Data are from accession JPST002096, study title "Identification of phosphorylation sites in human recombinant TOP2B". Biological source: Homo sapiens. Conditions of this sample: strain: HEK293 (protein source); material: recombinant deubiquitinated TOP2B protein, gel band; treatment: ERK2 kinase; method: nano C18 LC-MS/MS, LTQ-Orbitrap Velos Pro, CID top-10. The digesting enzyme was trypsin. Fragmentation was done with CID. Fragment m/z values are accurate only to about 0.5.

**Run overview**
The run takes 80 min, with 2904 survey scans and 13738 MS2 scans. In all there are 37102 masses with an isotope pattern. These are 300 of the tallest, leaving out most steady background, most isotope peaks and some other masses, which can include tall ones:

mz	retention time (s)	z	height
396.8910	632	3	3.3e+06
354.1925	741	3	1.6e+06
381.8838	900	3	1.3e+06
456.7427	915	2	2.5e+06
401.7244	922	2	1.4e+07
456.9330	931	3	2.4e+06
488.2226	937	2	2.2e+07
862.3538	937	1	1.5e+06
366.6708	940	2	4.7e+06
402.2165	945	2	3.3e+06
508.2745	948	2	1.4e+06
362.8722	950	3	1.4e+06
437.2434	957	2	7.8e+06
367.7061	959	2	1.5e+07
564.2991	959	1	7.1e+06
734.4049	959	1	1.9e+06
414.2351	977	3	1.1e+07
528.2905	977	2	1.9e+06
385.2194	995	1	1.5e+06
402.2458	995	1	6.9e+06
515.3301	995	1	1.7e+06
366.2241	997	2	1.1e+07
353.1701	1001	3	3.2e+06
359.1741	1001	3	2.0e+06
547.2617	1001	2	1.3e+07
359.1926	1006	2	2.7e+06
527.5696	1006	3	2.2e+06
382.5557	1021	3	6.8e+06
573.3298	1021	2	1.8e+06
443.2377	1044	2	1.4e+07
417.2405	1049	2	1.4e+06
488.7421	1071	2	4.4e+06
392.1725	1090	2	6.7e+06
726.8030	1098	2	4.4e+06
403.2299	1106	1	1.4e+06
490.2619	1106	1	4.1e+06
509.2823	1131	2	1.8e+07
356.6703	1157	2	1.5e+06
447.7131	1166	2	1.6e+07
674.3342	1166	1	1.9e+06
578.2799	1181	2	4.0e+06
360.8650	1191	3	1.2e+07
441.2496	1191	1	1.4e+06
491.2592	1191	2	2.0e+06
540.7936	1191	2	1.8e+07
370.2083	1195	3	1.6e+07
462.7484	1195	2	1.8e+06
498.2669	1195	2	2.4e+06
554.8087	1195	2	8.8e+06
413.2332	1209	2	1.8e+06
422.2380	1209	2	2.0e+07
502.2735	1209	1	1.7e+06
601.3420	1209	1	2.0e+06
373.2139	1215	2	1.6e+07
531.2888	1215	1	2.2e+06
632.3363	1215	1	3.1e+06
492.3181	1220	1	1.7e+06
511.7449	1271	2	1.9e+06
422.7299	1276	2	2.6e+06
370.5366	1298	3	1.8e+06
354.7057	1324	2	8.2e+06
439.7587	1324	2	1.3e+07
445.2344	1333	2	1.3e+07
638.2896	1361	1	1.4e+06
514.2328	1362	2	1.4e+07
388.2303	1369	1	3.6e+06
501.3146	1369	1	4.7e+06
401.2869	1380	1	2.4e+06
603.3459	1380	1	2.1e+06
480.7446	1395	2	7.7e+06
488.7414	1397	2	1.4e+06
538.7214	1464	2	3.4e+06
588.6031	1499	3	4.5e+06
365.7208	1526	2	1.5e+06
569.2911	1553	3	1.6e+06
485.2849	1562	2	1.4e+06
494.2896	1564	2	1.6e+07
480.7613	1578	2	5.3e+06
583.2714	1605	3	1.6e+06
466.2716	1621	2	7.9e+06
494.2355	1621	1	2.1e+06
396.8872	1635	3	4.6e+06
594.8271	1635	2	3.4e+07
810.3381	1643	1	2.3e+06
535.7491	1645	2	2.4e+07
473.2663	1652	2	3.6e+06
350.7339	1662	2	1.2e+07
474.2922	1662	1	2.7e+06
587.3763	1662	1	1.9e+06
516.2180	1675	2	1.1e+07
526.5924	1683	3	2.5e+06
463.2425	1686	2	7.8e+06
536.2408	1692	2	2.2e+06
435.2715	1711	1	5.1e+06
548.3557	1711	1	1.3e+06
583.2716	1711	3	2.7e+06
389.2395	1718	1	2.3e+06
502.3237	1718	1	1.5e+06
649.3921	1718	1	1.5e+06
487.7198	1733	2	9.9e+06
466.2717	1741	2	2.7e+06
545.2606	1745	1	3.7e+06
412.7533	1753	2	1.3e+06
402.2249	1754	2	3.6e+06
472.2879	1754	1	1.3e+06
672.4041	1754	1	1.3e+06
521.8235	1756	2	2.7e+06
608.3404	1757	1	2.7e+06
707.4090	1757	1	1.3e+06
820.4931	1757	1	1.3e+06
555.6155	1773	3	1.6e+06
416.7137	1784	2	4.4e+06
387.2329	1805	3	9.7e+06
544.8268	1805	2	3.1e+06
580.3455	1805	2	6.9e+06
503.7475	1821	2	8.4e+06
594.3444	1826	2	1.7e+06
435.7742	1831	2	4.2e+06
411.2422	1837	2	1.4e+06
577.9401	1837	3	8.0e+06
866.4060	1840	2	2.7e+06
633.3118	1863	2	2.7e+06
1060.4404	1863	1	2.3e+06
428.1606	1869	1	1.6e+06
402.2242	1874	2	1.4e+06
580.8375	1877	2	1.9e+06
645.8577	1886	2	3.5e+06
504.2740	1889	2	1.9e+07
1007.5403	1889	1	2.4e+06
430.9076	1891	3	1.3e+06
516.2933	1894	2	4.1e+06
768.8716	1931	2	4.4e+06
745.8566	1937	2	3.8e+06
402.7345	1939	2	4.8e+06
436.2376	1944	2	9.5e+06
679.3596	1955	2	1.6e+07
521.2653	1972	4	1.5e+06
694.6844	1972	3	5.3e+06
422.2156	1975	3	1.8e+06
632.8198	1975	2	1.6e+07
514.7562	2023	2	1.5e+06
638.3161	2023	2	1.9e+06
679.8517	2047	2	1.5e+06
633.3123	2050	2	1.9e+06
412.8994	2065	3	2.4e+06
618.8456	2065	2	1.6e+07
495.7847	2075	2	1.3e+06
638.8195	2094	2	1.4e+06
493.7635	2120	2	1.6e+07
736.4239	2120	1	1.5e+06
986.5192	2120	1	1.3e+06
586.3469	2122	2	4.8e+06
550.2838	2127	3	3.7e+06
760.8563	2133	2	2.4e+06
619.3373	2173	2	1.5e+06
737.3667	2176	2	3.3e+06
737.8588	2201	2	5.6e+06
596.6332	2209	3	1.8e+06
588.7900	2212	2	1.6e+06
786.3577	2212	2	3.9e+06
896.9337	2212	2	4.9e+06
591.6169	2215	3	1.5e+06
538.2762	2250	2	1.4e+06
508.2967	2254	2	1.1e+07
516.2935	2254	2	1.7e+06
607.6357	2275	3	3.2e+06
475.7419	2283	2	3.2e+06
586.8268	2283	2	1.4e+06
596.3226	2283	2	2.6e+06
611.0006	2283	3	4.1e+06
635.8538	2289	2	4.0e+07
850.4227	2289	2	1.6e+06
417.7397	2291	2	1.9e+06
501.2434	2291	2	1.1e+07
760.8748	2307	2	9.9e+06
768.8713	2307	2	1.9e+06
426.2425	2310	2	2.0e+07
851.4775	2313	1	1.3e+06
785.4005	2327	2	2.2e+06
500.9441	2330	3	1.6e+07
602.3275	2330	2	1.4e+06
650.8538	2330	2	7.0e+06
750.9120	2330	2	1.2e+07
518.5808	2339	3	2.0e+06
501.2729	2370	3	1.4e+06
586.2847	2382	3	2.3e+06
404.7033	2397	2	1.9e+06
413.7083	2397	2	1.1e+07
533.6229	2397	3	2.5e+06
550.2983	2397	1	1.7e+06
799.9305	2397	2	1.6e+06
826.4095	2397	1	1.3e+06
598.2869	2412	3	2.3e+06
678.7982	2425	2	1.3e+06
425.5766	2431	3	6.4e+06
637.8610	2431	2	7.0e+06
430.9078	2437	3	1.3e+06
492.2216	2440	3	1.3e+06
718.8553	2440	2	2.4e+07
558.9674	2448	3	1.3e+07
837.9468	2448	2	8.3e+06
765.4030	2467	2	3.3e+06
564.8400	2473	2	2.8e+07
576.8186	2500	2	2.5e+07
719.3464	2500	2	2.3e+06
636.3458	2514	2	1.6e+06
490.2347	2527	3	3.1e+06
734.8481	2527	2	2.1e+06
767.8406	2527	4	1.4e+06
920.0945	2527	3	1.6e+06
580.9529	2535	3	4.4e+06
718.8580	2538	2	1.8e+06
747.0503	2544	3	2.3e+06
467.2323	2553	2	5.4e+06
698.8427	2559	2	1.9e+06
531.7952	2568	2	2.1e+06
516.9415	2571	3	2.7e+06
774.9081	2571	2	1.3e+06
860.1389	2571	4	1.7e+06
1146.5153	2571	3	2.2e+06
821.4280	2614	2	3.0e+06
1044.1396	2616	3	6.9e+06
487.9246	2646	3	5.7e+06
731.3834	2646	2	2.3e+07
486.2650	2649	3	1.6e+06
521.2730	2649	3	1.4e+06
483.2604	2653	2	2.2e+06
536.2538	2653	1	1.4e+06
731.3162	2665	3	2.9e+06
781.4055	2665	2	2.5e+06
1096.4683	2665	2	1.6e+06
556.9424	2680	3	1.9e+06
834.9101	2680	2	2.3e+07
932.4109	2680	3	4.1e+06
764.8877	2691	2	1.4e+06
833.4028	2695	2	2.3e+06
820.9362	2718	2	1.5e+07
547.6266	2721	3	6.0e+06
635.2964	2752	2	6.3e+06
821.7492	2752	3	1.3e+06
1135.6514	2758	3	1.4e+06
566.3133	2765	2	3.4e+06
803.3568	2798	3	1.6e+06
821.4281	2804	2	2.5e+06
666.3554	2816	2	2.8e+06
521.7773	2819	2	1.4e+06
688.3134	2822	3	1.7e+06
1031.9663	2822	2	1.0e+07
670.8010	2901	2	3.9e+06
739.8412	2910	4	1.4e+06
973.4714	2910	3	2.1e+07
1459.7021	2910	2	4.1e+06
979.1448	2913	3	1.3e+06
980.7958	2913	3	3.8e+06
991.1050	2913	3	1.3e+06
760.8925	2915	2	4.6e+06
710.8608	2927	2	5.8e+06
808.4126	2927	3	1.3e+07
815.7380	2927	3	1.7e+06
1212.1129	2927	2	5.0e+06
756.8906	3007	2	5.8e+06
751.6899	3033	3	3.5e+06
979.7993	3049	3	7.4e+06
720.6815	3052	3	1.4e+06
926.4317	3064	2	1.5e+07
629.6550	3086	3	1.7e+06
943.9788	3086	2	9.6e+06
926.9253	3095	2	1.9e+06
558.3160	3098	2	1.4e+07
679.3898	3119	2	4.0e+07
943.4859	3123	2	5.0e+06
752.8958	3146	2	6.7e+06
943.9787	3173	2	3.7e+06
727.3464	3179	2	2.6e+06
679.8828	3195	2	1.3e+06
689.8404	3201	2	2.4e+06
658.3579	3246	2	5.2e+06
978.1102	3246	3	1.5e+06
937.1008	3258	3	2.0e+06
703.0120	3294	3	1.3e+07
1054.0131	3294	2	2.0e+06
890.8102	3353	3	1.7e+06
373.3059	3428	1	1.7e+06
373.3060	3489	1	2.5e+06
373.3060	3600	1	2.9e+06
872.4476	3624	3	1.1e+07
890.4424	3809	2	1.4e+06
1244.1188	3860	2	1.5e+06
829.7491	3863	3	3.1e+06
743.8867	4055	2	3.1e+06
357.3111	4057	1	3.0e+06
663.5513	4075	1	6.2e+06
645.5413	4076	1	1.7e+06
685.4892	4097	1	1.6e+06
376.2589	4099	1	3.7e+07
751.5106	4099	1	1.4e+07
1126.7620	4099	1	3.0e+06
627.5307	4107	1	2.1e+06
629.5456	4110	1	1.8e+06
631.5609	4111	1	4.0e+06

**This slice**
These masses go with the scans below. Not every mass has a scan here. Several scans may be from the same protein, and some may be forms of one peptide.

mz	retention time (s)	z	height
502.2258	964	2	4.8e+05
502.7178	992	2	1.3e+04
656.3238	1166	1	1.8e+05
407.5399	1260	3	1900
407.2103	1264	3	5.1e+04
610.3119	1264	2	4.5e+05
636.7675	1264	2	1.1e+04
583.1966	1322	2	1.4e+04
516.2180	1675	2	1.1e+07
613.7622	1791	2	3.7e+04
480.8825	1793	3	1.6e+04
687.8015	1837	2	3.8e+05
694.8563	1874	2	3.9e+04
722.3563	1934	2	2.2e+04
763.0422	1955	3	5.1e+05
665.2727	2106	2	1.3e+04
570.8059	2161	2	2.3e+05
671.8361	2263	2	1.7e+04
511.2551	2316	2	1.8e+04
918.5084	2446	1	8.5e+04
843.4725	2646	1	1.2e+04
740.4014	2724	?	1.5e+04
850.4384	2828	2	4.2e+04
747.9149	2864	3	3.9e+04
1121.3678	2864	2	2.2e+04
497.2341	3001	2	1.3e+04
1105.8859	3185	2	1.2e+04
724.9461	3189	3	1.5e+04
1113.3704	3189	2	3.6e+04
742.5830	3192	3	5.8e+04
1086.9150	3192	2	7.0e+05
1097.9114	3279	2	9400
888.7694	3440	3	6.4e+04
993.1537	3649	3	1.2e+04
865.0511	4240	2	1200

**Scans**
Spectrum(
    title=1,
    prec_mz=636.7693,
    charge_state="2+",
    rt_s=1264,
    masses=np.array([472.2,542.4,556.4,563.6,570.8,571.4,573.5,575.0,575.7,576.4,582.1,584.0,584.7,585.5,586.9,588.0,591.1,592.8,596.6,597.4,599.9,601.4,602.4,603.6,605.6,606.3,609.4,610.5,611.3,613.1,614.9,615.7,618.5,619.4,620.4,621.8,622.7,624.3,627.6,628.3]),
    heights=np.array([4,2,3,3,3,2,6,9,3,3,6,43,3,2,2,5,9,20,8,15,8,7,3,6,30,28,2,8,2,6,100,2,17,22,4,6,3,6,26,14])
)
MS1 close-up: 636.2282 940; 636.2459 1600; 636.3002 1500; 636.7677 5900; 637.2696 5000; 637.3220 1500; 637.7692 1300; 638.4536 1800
Assignment: DKLDETGNSLK with an iron(III) ion in place of three protons (+52.911 Da) (unlocalised) (very low)
Protein: DNA topoisomerase 2-alpha (TOP2A, P11388), if the peptide is right
Marked peaks: 472.2 b(4), 619.4 y(6), 620.4 y(6) M+1

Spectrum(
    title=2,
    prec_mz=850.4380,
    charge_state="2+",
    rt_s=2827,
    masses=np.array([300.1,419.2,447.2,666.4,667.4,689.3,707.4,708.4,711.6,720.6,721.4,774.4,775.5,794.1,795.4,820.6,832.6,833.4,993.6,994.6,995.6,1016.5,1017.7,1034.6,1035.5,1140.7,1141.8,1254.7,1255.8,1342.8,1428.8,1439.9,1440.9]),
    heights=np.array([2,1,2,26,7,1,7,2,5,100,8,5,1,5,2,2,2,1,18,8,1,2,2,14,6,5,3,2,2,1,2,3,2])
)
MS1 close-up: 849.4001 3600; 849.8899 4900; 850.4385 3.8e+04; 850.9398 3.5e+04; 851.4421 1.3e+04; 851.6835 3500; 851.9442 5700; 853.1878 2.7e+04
Assignment: IFPSDFPTEPPSLPR (high)
Protein: DNA topoisomerase 2-beta (TOP2B, Q02880)
Marked peaks: 666.4 y(6), 667.4 y(6) M+1, 707.4 b(6), 708.4 b(6) M+1, 711.6 y(13)-18^2+, 720.6 y(13)^2+, 794.1 y(14)^2+, 993.6 y(9), 994.6 y(9) M+1, 1016.5 b(9)-18, 1017.7 b(9)-18 M+1, 1034.6 b(9), 1035.5 b(9) M+1, 1140.7 y(10), 1141.8 y(10) M+1, 1428.8 b(13), 1439.9 y(13), 1440.9 y(13) M+1

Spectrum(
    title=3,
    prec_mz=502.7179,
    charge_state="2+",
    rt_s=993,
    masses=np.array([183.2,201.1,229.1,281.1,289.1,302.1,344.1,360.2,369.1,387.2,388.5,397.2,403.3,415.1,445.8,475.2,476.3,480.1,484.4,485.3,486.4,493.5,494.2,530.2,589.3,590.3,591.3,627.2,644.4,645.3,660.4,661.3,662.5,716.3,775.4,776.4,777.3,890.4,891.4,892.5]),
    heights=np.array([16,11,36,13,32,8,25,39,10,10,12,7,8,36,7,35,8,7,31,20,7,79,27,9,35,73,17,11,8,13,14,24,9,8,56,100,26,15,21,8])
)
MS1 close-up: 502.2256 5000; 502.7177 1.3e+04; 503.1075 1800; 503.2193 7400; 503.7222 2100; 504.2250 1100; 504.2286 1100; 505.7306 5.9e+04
Assignment: LDDAN[+0.9840]DAGGR (high)
Protein: DNA topoisomerase 2-alpha (TOP2A, P11388)
Marked peaks: 201.1 a(2), 229.1 b(2), 289.1 y(3), 344.1 b(3), 360.2 y(4), 387.2 a(4), 397.2 b(4)-18, 415.1 b(4), 475.2 y(5), 476.3 y(5) M+1, 493.5 precursor-18^2+, 530.2 b(5), 590.3 y(6), 591.3 y(6) M+1, 627.2 b(6)-18, 644.4 y(7)-17, 645.3 b(6), 661.3 y(7), 662.5 y(7) M+1, 716.3 b(7), 776.4 y(8), 777.3 y(8) M+1, 891.4 y(9), 892.5 y(9) M+1

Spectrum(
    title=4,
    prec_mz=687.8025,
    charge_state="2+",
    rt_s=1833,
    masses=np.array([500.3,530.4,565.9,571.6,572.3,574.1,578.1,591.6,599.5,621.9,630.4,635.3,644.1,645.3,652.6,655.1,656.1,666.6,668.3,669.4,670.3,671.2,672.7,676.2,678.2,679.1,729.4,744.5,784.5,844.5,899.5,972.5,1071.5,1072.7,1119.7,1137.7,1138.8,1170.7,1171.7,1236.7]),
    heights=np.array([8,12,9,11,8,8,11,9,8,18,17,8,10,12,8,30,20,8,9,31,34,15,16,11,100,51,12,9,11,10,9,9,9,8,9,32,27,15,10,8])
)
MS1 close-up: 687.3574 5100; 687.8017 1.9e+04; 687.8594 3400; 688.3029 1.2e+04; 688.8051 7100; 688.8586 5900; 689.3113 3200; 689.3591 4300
Assignment: VRYEDEINKR with an iron(III) ion in place of three protons (+52.911 Da) (unlocalised) (very low)
Protein: Keratin, type II cytoskeletal 75 (KRT75, O95678) (or a close relative), a common contaminant, if the peptide is right
Marked peaks: 530.4 y(4), 1119.7 y(8)

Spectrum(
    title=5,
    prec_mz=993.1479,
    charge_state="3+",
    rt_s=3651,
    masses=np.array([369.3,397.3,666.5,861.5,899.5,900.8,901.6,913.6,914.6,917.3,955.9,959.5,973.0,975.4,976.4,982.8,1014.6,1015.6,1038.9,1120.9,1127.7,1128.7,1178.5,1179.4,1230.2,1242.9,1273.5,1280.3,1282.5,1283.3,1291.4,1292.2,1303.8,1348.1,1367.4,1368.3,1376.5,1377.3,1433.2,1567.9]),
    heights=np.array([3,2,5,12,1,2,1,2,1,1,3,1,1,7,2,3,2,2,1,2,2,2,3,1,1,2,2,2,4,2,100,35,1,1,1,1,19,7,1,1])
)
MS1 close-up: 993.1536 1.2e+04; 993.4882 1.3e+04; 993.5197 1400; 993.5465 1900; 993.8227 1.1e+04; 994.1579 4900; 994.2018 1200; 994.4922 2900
Assignment: no peptide assigned

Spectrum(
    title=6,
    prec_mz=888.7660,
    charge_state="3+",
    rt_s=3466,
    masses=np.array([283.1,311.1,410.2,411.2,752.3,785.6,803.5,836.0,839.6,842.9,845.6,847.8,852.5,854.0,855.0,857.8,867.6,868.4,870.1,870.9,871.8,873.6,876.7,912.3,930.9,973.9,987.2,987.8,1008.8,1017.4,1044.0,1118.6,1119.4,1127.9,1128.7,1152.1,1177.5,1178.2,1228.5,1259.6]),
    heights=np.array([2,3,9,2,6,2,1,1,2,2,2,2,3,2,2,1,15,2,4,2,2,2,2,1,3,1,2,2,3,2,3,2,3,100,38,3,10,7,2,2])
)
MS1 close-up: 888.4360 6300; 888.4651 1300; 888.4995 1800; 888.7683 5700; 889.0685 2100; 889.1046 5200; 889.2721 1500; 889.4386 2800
Assignment: M[+15.9949]YVPALIFGQLLTSSN[+0.9840]YDDDEKK (low) or M[+15.9949]YVPALIFGQ[+0.9840]LLTSSNYDDDEKK (very low)
Protein: DNA topoisomerase 2-alpha (TOP2A, P11388), if the peptide is right
Marked peaks (top candidate): 311.1 b(2), 410.2 b(3), 411.2 b(3) M+1, 785.6 y(21)^3+, 930.9 y(16)^2+, 1044.0 y(18)^2+, 1127.9 y(20)^2+, 1177.5 y(21)^2+

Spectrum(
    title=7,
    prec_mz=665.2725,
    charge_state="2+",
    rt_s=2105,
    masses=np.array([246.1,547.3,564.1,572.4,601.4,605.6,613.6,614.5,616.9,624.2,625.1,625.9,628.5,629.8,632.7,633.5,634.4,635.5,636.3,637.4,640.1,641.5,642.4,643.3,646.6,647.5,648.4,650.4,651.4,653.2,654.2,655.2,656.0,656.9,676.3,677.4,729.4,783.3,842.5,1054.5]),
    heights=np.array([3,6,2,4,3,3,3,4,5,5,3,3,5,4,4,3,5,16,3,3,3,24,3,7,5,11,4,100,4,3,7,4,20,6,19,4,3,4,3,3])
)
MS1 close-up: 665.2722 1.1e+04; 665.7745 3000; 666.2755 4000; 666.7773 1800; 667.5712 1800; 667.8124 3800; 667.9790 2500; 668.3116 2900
Assignment: SVVSDLEADDVK with an iron(III) ion in place of three protons (+52.911 Da) (unlocalised) (low)
Protein: DNA topoisomerase 2-alpha (TOP2A, P11388), if the peptide is right
Marked peaks: 246.1 y(2), 547.3 y(5), 572.4 y(10)^2+, 654.2 b(6), 656.0 precursor-18^2+, 676.3 y(6), 677.4 y(6) M+1, 783.3 b(7)

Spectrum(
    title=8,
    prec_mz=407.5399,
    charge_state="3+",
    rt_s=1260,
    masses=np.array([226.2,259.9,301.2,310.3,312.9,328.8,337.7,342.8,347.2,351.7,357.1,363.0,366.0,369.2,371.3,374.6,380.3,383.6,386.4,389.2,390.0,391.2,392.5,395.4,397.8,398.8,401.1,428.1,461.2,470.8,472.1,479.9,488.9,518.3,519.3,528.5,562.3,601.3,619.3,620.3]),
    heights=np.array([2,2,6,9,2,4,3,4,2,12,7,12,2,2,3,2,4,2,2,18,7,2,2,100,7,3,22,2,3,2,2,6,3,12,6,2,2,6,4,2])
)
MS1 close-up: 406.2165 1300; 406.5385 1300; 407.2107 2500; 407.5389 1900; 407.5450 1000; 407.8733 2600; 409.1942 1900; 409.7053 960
Assignment: DKLDETGNSLK as its M+1 isotope (low) or DKLDETGN[+0.9840]SLK (very low)
Protein: DNA topoisomerase 2-alpha (TOP2A, P11388)
Marked peaks (top candidate): 310.3 y(6)^2+, 347.2 y(3), 351.7 b(6)^2+, 357.1 b(3), 363.0 y(10)-18^3+, 401.1 precursor-18^3+, 461.2 y(4), 488.9 y(9)^2+, 518.3 y(5), 601.3 b(5), 619.3 y(6), 620.3 y(6) M+1

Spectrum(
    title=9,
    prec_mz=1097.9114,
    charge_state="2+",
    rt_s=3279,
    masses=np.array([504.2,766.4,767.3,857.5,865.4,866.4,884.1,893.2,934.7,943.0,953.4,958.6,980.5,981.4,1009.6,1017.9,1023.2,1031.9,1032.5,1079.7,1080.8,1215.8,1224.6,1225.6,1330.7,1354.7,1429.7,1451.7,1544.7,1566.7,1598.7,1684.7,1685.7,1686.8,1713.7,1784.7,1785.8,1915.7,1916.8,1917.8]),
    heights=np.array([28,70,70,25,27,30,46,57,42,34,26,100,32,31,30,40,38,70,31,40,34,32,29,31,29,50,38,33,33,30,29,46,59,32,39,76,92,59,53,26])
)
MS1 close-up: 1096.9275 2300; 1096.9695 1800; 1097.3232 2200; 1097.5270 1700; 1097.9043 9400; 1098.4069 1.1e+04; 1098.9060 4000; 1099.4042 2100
Assignment: YFAESDEEEDDVDFAMFN, carrying a sodium ion in place of a proton (+21.982 Da) at an undetermined site (fairly high)
Protein: DNA topoisomerase 2-beta (TOP2B, Q02880)
Marked peaks: 766.4 y(6), 865.4 y(7), 953.4 b(8)-18, 980.5 y(8), 1224.6 y(10), 1330.7 b(11), 1429.7 b(12), 1566.7 b(13), 1684.7 y(14), 1713.7 b(14), 1784.7 b(15), 1785.8 b(15) M+1, 1915.7 b(16), 1916.8 b(16) M+1

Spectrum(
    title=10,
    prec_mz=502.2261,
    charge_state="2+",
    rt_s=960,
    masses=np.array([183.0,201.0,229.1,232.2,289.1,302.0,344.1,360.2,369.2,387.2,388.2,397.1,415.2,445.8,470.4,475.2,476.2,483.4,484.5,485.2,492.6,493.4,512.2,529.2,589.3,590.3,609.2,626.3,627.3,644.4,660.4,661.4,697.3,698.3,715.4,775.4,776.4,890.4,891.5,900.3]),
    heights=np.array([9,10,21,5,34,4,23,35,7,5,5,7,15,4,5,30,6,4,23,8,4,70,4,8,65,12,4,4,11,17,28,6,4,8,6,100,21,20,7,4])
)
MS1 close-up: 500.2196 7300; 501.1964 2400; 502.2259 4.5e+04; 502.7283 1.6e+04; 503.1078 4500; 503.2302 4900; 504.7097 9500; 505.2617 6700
Compared with scan 3, the neutral mass is about 0.98 Da lighter. Recurring here: that scan's b(2), b(3), b(4), y(3), y(4) and y(5).
Assignment: LDDANDAGGR (high)
Protein: DNA topoisomerase 2-alpha (TOP2A, P11388)
Marked peaks: 201.0 a(2), 229.1 b(2), 232.2 y(2), 289.1 y(3), 344.1 b(3), 360.2 y(4), 387.2 a(4), 397.1 b(4)-18, 415.2 b(4), 445.8 y(9)^2+, 475.2 y(5), 476.2 y(5) M+1, 493.4 precursor-18^2+, 512.2 b(5)-17, 529.2 b(5), 589.3 y(6), 590.3 y(6) M+1, 626.3 b(6)-18, 627.3 b(6)-17, 644.4 b(6), 660.4 y(7), 661.4 y(7) M+1, 697.3 b(7)-18, 698.3 b(7)-17, 715.4 b(7), 775.4 y(8), 776.4 y(8) M+1, 890.4 y(9), 891.5 y(9) M+1

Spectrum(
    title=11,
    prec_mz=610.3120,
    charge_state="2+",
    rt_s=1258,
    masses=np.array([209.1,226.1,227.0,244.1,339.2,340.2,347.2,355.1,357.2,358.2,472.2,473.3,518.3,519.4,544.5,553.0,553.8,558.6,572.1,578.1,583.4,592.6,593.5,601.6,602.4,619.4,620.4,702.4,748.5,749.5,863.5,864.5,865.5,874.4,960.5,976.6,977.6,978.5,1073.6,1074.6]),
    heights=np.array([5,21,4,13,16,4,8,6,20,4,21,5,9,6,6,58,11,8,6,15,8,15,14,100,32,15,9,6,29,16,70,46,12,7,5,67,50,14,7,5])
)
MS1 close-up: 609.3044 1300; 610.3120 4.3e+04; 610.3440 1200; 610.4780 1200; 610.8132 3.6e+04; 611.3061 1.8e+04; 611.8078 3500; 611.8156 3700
Assignment: DKLDETGNSLK (high)
Protein: DNA topoisomerase 2-alpha (TOP2A, P11388)
Marked peaks: 226.1 b(2)-18, 244.1 b(2), 339.2 b(3)-18, 347.2 y(3), 357.2 b(3), 358.2 b(3) M+1, 472.2 b(4), 473.3 b(4) M+1, 518.3 y(5), 553.0 y(10)^2+, 583.4 b(5)-18, 601.6 precursor-18^2+, 619.4 y(6), 702.4 b(6), 748.5 y(7), 749.5 y(7) M+1, 863.5 y(8), 864.5 y(8) M+1, 960.5 b(9), 976.6 y(9), 977.6 y(9) M+1, 1073.6 b(10), 1074.6 b(10) M+1

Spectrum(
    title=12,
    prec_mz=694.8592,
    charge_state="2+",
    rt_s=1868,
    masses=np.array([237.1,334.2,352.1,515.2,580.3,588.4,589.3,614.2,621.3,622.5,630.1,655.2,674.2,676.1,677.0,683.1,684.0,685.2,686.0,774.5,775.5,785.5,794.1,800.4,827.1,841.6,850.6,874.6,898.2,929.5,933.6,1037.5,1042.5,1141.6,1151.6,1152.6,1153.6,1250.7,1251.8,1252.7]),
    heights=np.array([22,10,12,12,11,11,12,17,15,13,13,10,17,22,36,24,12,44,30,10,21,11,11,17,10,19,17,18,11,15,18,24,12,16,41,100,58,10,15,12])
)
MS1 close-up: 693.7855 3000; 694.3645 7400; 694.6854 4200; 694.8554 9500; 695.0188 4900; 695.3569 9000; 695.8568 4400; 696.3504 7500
Assignment: HVDYVADQ[+0.9840]IVTK (high)
Protein: DNA topoisomerase 2-alpha (TOP2A, P11388)
Marked peaks: 237.1 b(2), 334.2 b(3)-18, 352.1 b(3), 515.2 b(4), 589.3 y(5), 614.2 b(5), 775.5 y(7), 800.4 b(7), 874.6 y(8), 929.5 b(8), 1037.5 y(9), 1042.5 b(9), 1141.6 b(10), 1152.6 y(10), 1153.6 y(10) M+1, 1251.8 y(11), 1252.7 y(11) M+1

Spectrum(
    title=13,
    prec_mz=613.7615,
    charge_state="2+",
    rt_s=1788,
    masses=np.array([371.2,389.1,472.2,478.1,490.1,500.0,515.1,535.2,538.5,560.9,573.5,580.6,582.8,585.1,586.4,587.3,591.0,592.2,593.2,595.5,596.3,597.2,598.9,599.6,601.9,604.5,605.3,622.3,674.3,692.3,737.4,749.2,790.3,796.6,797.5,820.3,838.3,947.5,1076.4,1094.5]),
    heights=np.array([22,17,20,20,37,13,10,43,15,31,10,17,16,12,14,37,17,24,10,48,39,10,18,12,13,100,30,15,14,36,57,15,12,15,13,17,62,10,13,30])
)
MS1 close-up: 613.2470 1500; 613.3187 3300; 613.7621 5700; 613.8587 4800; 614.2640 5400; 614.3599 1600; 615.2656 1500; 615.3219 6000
Assignment: SDSVTDSGPTFN (high)
Protein: DNA topoisomerase 2-alpha (TOP2A, P11388)
Marked peaks: 371.2 b(4)-18, 389.1 b(4), 472.2 b(5)-18, 478.1 y(4), 490.1 b(5), 535.2 y(5), 587.3 b(6)-18, 604.5 precursor-18^2+, 622.3 y(6), 674.3 b(7)-18, 692.3 b(7), 737.4 y(7), 749.2 b(8), 820.3 y(8)-18, 838.3 y(8), 947.5 b(10), 1076.4 b(11)-18, 1094.5 b(11)

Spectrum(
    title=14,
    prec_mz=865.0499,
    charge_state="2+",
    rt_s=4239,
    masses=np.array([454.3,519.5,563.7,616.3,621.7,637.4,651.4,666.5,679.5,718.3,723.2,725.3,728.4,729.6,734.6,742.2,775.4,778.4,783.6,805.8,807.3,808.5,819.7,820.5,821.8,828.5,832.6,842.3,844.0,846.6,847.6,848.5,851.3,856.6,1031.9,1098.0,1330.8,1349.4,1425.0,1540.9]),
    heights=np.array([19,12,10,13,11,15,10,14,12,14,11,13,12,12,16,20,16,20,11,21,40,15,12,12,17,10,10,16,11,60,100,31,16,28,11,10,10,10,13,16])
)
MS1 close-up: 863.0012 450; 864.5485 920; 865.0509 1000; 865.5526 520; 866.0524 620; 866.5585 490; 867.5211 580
Assignment: no confident match

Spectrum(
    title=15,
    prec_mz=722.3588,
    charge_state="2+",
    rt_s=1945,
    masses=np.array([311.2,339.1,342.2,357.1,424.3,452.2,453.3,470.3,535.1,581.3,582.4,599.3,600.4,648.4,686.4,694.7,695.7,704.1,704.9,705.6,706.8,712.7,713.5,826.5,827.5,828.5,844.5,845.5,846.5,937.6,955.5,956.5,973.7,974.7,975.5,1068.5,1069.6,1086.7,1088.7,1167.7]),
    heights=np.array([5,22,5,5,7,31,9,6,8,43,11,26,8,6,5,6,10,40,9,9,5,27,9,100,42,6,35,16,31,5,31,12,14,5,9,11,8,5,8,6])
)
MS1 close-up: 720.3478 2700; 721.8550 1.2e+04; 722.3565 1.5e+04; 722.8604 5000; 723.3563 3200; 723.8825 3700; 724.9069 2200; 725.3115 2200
Assignment: SRM[+15.9949]PEAREPPEK as its M+1 isotope (fairly high)
Protein: Leiomodin-3 (LMOD3, Q0VAK6)
Marked peaks: 581.3 y(5)-18, 582.4 y(5)-18 M+1, 599.3 b(5)-18 or y(5), 712.7 precursor-18^2+, 826.5 y(7), 827.5 y(7) M+1, 844.5 b(7), 845.5 b(7) M+1, 937.6 y(8)-18, 955.5 y(8), 973.7 b(8), 974.7 b(8) M+1, 1167.7 b(10)

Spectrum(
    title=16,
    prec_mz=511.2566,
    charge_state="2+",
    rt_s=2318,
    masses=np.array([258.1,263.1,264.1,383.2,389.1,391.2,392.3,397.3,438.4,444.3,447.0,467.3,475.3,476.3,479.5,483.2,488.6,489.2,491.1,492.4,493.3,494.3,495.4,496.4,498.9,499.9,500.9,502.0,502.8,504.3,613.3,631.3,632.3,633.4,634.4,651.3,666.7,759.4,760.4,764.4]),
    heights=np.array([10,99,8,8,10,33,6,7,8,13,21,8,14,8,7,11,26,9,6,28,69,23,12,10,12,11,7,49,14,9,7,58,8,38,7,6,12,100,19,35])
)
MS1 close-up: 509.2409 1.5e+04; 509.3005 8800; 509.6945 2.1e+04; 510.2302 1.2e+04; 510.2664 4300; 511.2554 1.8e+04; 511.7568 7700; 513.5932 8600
Assignment: AGEMELKPF (high)
Protein: DNA topoisomerase 2-alpha (TOP2A, P11388)
Marked peaks: 258.1 b(3), 263.1 y(2), 389.1 b(4), 391.2 y(3), 392.3 y(3) M+1, 438.4 y(7)-18^2+, 502.0 precursor-18^2+, 504.3 y(4), 613.3 b(6)-18, 631.3 b(6), 632.3 b(6) M+1, 633.4 y(5), 634.4 y(5) M+1, 759.4 b(7), 760.4 b(7) M+1, 764.4 y(6)

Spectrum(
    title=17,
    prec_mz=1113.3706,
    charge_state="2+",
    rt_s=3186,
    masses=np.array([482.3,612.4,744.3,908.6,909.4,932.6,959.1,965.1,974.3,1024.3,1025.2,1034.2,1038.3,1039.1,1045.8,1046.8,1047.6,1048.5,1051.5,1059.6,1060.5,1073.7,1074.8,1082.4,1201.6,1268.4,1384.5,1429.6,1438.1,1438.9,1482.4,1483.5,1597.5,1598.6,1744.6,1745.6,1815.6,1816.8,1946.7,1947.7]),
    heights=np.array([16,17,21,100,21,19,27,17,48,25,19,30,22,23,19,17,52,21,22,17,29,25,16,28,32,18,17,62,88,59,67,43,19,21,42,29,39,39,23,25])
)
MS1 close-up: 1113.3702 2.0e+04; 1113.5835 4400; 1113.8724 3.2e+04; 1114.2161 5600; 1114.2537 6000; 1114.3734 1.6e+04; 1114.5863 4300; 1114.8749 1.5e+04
Relative to scan 9, the neutral mass is about 30.92 Da heavier. Shifted by that mass: scan 9's b(13) to 1597.5, b(14) to 1744.6, b(15) to 1815.6, b(16) to 1946.7.
Assignment: YFAESDEEEDDVDFAMFN plus an iron(III) ion in place of three protons (+52.911 Da), site not determined (fairly high)
Protein: DNA topoisomerase 2-beta (TOP2B, Q02880)
Marked peaks: 482.3 y(4), 612.4 y(5)-17, 744.3 y(6), 1024.3 b(8), 1025.2 b(8) M+1, 1073.7 y(9), 1074.8 y(9) M+1, 1268.4 b(10), 1384.5 y(11), 1482.4 b(12), 1483.5 b(12) M+1, 1597.5 b(13), 1598.6 b(13) M+1, 1744.6 b(14), 1745.6 b(14) M+1, 1815.6 b(15), 1816.8 b(15) M+1, 1946.7 b(16), 1947.7 b(16) M+1

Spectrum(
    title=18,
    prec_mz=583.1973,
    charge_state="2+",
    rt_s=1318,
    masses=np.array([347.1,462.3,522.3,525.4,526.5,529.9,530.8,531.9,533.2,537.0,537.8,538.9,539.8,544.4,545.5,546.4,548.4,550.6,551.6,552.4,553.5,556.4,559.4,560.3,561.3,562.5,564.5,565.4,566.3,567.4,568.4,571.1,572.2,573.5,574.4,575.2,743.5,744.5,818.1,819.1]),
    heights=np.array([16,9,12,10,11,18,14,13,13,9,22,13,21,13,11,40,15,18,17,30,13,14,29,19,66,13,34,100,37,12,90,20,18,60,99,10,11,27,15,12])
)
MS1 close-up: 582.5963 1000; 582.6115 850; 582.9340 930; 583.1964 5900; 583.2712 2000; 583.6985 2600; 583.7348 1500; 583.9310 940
Assignment: NYEDEDSLK + an iron(III) ion in place of three protons (+52.911 Da) (site open) (low)
Protein: DNA topoisomerase 2-alpha (TOP2A, P11388), if the peptide is right
Marked peaks: 347.1 y(3), 462.3 y(4), 522.3 b(4), 526.5 y(8)^2+, 574.4 precursor-18^2+

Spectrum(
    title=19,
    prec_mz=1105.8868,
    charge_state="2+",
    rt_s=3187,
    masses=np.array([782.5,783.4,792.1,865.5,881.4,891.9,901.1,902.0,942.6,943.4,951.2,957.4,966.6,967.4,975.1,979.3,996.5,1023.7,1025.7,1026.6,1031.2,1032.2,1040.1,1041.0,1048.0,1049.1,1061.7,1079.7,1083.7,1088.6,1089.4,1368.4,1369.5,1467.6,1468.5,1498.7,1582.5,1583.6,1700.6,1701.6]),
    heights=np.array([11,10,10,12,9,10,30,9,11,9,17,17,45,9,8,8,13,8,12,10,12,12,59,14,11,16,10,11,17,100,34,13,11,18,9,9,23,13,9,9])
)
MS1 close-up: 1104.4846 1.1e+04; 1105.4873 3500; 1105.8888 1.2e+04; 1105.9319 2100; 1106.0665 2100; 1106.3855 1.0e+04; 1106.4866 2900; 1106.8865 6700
Assignment: YFAESDEEEDDVDFAMFN plus a calcium ion in place of two protons (+37.947 Da), site not determined (low)
Protein: DNA topoisomerase 2-beta (TOP2B, Q02880), if the peptide is right
Marked peaks: 979.3 y(8)-17, 996.5 y(8), 1368.4 b(11), 1369.5 y(11), 1467.6 b(12), 1468.5 b(12) M+1, 1582.5 b(13), 1583.6 b(13) M+1, 1700.6 y(14), 1701.6 y(14) M+1

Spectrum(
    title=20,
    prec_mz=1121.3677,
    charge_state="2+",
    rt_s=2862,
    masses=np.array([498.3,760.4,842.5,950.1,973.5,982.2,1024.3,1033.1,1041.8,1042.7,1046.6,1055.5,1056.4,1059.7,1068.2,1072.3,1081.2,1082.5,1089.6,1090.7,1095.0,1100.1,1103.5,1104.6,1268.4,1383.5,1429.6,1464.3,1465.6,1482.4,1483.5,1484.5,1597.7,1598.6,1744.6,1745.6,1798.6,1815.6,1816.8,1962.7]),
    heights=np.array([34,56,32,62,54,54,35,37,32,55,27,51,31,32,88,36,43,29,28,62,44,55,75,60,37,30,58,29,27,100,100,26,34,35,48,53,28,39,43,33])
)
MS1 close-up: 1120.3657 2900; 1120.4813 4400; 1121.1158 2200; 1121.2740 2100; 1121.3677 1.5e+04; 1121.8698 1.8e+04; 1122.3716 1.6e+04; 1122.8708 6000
Against scan 17, the neutral mass is about 15.99 Da heavier. Shared peaks include scan 17's b(10), b(12), b(13), b(14) and b(15). Moved by the same mass: scan 17's b(16) to 1962.7, y(4) to 498.3, y(6) to 760.4.
Assignment: YFAESDEEEDDVDFAM[+15.9949]FN, carrying an iron(III) ion in place of three protons (+52.911 Da) at an undetermined site (fairly high)
Protein: DNA topoisomerase 2-beta (TOP2B, Q02880)
Marked peaks: 498.3 y(4), 760.4 y(6), 842.5 b(7), 1268.4 b(10), 1383.5 b(11), 1464.3 b(12)-18, 1482.4 b(12), 1483.5 b(12) M+1, 1597.7 b(13), 1598.6 b(13) M+1, 1744.6 b(14), 1745.6 b(14) M+1, 1798.6 b(15)-17, 1815.6 b(15), 1816.8 b(15) M+1, 1962.7 b(16)

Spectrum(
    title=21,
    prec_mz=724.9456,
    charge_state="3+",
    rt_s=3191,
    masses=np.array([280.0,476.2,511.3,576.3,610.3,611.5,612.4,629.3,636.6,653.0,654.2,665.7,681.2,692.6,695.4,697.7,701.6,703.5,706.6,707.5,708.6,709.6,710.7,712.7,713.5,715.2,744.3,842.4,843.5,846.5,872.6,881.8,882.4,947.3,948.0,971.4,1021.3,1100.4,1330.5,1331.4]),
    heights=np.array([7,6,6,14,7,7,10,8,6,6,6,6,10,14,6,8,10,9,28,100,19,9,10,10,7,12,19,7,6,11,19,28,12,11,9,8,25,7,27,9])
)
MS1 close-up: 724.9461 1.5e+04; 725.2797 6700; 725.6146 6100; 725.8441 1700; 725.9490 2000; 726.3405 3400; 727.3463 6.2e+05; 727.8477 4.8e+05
Assignment: YFAESDEEEDDVDFAMFN (high)
Protein: DNA topoisomerase 2-beta (TOP2B, Q02880)
Marked peaks: 280.0 y(2), 511.3 b(4), 611.5 y(5)-18, 612.4 y(5)-17, 629.3 y(5), 665.7 b(11)^2+, 695.4 b(6)-18, 706.6 b(12)-18^2+, 715.2 b(12)^2+, 744.3 y(6), 842.4 b(7), 846.5 b(14)^2+, 881.8 b(15)^2+, 947.3 b(16)^2+, 971.4 b(8), 1021.3 b(17)^2+, 1100.4 b(9), 1330.5 b(11)

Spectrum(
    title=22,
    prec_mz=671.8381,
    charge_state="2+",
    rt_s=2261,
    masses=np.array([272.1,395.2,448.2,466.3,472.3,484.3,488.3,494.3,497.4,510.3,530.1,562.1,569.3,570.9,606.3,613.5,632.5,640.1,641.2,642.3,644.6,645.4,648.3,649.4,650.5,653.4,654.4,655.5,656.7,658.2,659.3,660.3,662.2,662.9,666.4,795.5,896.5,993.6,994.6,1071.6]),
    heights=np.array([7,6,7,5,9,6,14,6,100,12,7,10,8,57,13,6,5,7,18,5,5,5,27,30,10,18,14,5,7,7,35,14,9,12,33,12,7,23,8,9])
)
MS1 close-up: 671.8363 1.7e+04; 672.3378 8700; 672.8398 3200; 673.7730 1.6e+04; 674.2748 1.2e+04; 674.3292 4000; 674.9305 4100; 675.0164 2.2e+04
Against scan 2, this peptide measures about 357.20 Da lighter. Shared peaks include scan 2's y(6) and y(9). Shifted by that mass: scan 2's b(13) to 1071.6 (b(10) here).
Assignment: SDFPTEPPSLPR (high)
Protein: DNA topoisomerase 2-beta (TOP2B, Q02880)
Marked peaks: 272.1 y(2), 472.3 y(4), 488.3 y(9)-18^2+, 497.4 y(9)^2+, 530.1 b(5)-18, 569.3 y(5), 570.9 y(10)^2+, 648.3 y(6)-18, 659.3 b(6)-18, 660.3 b(6)-18 M+1, 662.9 precursor-18^2+, 666.4 y(6), 795.5 y(7), 896.5 y(8), 993.6 y(9), 994.6 y(9) M+1, 1071.6 b(10)

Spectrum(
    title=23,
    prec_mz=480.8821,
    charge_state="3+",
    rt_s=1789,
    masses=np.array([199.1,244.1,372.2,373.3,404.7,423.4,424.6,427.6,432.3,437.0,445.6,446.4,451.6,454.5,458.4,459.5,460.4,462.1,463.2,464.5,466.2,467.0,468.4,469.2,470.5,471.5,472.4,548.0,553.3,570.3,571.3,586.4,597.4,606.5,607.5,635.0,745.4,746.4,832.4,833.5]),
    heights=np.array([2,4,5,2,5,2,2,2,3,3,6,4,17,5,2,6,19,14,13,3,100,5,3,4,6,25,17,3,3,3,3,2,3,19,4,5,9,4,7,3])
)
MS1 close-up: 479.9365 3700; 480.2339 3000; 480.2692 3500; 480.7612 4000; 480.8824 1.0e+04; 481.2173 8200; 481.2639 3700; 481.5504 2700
Assignment: not identified

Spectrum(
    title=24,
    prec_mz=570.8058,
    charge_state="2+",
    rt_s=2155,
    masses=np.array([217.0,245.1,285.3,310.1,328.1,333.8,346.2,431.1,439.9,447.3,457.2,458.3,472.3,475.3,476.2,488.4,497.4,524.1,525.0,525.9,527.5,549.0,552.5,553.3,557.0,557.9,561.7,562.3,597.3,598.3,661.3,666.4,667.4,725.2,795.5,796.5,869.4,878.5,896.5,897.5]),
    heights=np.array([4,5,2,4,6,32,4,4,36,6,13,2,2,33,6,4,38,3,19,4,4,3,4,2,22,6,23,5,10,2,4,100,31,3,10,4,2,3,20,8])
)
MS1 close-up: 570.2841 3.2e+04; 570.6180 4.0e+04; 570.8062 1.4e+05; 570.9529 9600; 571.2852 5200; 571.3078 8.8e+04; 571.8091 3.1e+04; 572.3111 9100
Relative to scan 22, the neutral mass is about 202.06 Da lighter. The peaks in common include that scan's y(4), y(6), y(7), y(8) and y(9)^2+. Moved by the same mass: scan 22's b(10) to 869.4 (b(8) here).
Assignment: FPTEPPSLPR (high)
Protein: DNA topoisomerase 2-beta (TOP2B, Q02880)
Marked peaks: 245.1 b(2), 328.1 b(3)-18, 333.8 y(6)^2+, 346.2 b(3), 439.9 y(8)-18^2+, 447.3 a(4), 457.2 b(4)-18, 458.3 b(4)-18 M+1, 472.3 y(4), 475.3 b(4), 476.2 b(4) M+1, 497.4 y(9)^2+, 561.7 precursor-18^2+, 666.4 y(6), 667.4 y(6) M+1, 795.5 y(7), 796.5 y(7) M+1, 869.4 b(8), 878.5 y(8)-18, 896.5 y(8), 897.5 y(8) M+1

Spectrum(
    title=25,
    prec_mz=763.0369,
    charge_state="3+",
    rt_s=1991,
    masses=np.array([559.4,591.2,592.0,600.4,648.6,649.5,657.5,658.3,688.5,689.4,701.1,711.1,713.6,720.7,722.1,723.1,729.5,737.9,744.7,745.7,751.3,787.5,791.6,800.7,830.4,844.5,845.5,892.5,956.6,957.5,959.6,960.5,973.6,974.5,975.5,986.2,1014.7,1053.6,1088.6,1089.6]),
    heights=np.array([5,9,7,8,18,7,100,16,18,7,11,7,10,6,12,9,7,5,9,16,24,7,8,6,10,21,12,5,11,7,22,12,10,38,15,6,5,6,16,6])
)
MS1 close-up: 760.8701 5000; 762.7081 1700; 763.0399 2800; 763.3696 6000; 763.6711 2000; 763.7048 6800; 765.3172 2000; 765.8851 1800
Assignment: IKNEN[+0.9840]TEGSPQEDGVELEGLK (low) or IKN[+0.9840]ENTEGSPQEDGVELEGLK (low)
Protein: DNA topoisomerase 2-alpha (TOP2A, P11388)
Marked peaks (top candidate): 559.4 y(5), 657.5 y(12)^2+, 688.5 y(6), 689.4 y(6) M+1, 701.1 y(13)^2+, 713.6 b(13)-18^2+, 729.5 y(14)^2+, 751.3 b(14)^2+, 787.5 y(7), 791.6 b(15)-18^2+, 800.7 b(15)^2+, 830.4 b(7), 844.5 y(8), 845.5 y(8) M+1, 956.6 b(9)-18, 959.6 y(9), 960.5 y(9) M+1, 974.5 b(9), 975.5 b(9) M+1, 986.2 b(18)^2+, 1053.6 b(10)-18, 1088.6 y(10), 1089.6 y(10) M+1

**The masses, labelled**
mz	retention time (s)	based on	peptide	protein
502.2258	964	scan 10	LDDANDAGGR	TOP2A
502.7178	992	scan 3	LDDAN[+0.9840]DAGGR	TOP2A
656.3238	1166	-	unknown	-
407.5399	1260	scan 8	DKLDETGNSLK as its M+1 isotope (uncertain)	TOP2A
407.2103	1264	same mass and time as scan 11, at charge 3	DKLDETGNSLK	TOP2A
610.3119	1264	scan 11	DKLDETGNSLK	TOP2A
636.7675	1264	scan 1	DKLDETGNSLK with an iron(III) ion in place of three protons (+52.911 Da); the site is not settled (only a guess)	TOP2A, if the peptide is right
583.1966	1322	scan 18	NYEDEDSLK plus an iron(III) ion in place of three protons (+52.911 Da), site not determined (only a guess)	TOP2A, if the peptide is right
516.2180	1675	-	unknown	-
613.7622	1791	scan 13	SDSVTDSGPTFN	TOP2A
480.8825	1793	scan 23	unknown	-
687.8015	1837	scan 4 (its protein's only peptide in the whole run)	VRYEDEINKR with an iron(III) ion in place of three protons (+52.911 Da); the site is not settled (only a guess)	KRT75 (or a close relative), a contaminant, if the peptide is right (rests on one peptide)
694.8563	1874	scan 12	HVDYVADQ[+0.9840]IVTK	TOP2A
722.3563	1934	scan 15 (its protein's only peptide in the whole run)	SRM[+15.9949]PEAREPPEK as its M+1 isotope	LMOD3 (rests on one peptide)
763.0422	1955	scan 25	IKNEN[+0.9840]TEGSPQEDGVELEGLK (site uncertain)	TOP2A
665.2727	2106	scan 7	SVVSDLEADDVK with an iron(III) ion in place of three protons (+52.911 Da) (unlocalised) (only a guess)	TOP2A, if the peptide is right
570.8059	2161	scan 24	FPTEPPSLPR	TOP2B
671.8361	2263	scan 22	SDFPTEPPSLPR	TOP2B
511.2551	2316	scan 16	AGEMELKPF	TOP2A
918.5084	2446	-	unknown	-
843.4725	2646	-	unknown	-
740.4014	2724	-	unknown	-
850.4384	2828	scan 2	IFPSDFPTEPPSLPR	TOP2B
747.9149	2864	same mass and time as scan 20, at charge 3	YFAESDEEEDDVDFAM[+15.9949]FN and an iron(III) ion in place of three protons (+52.911 Da), position not fixed by the fragments	TOP2B
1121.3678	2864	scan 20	YFAESDEEEDDVDFAM[+15.9949]FN with an iron(III) ion in place of three protons (+52.911 Da); the site is not settled	TOP2B
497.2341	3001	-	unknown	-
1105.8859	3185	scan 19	YFAESDEEEDDVDFAMFN plus a calcium ion in place of two protons (+37.947 Da), site not determined (only a guess)	TOP2B, if the peptide is right
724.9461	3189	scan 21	YFAESDEEEDDVDFAMFN	TOP2B
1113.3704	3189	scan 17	YFAESDEEEDDVDFAMFN + an iron(III) ion in place of three protons (+52.911 Da) (site open)	TOP2B
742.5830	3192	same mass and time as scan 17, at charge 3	YFAESDEEEDDVDFAMFN with an iron(III) ion in place of three protons (+52.911 Da); the site is not settled	TOP2B
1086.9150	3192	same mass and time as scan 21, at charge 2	YFAESDEEEDDVDFAMFN	TOP2B
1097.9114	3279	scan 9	YFAESDEEEDDVDFAMFN and a sodium ion in place of a proton (+21.982 Da), position not fixed by the fragments	TOP2B
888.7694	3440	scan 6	M[+15.9949]YVPALIFGQLLTSSN[+0.9840]YDDDEKK (uncertain)	TOP2A, if the peptide is right
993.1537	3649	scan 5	unknown	-
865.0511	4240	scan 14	unknown	-

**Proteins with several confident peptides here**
- Scans 2, 9, 17, 20, 21, 22 and 24: 4 peptides of DNA topoisomerase 2-beta (TOP2B, Q02880). These scans cover residues 1585-1599 and 1609-1626 of its 1626 residues. Scan 19 may belong here too.
- Scans 3, 8, 10, 11, 12, 13, 16 and 25: 6 peptides of DNA topoisomerase 2-alpha (TOP2A, P11388). These scans cover residues 201-209, 277-287, 325-336, 441-450, 1115-1126 and 1239-1259 of its 1531 residues. Scans 1, 6, 7 and 18 may belong here too.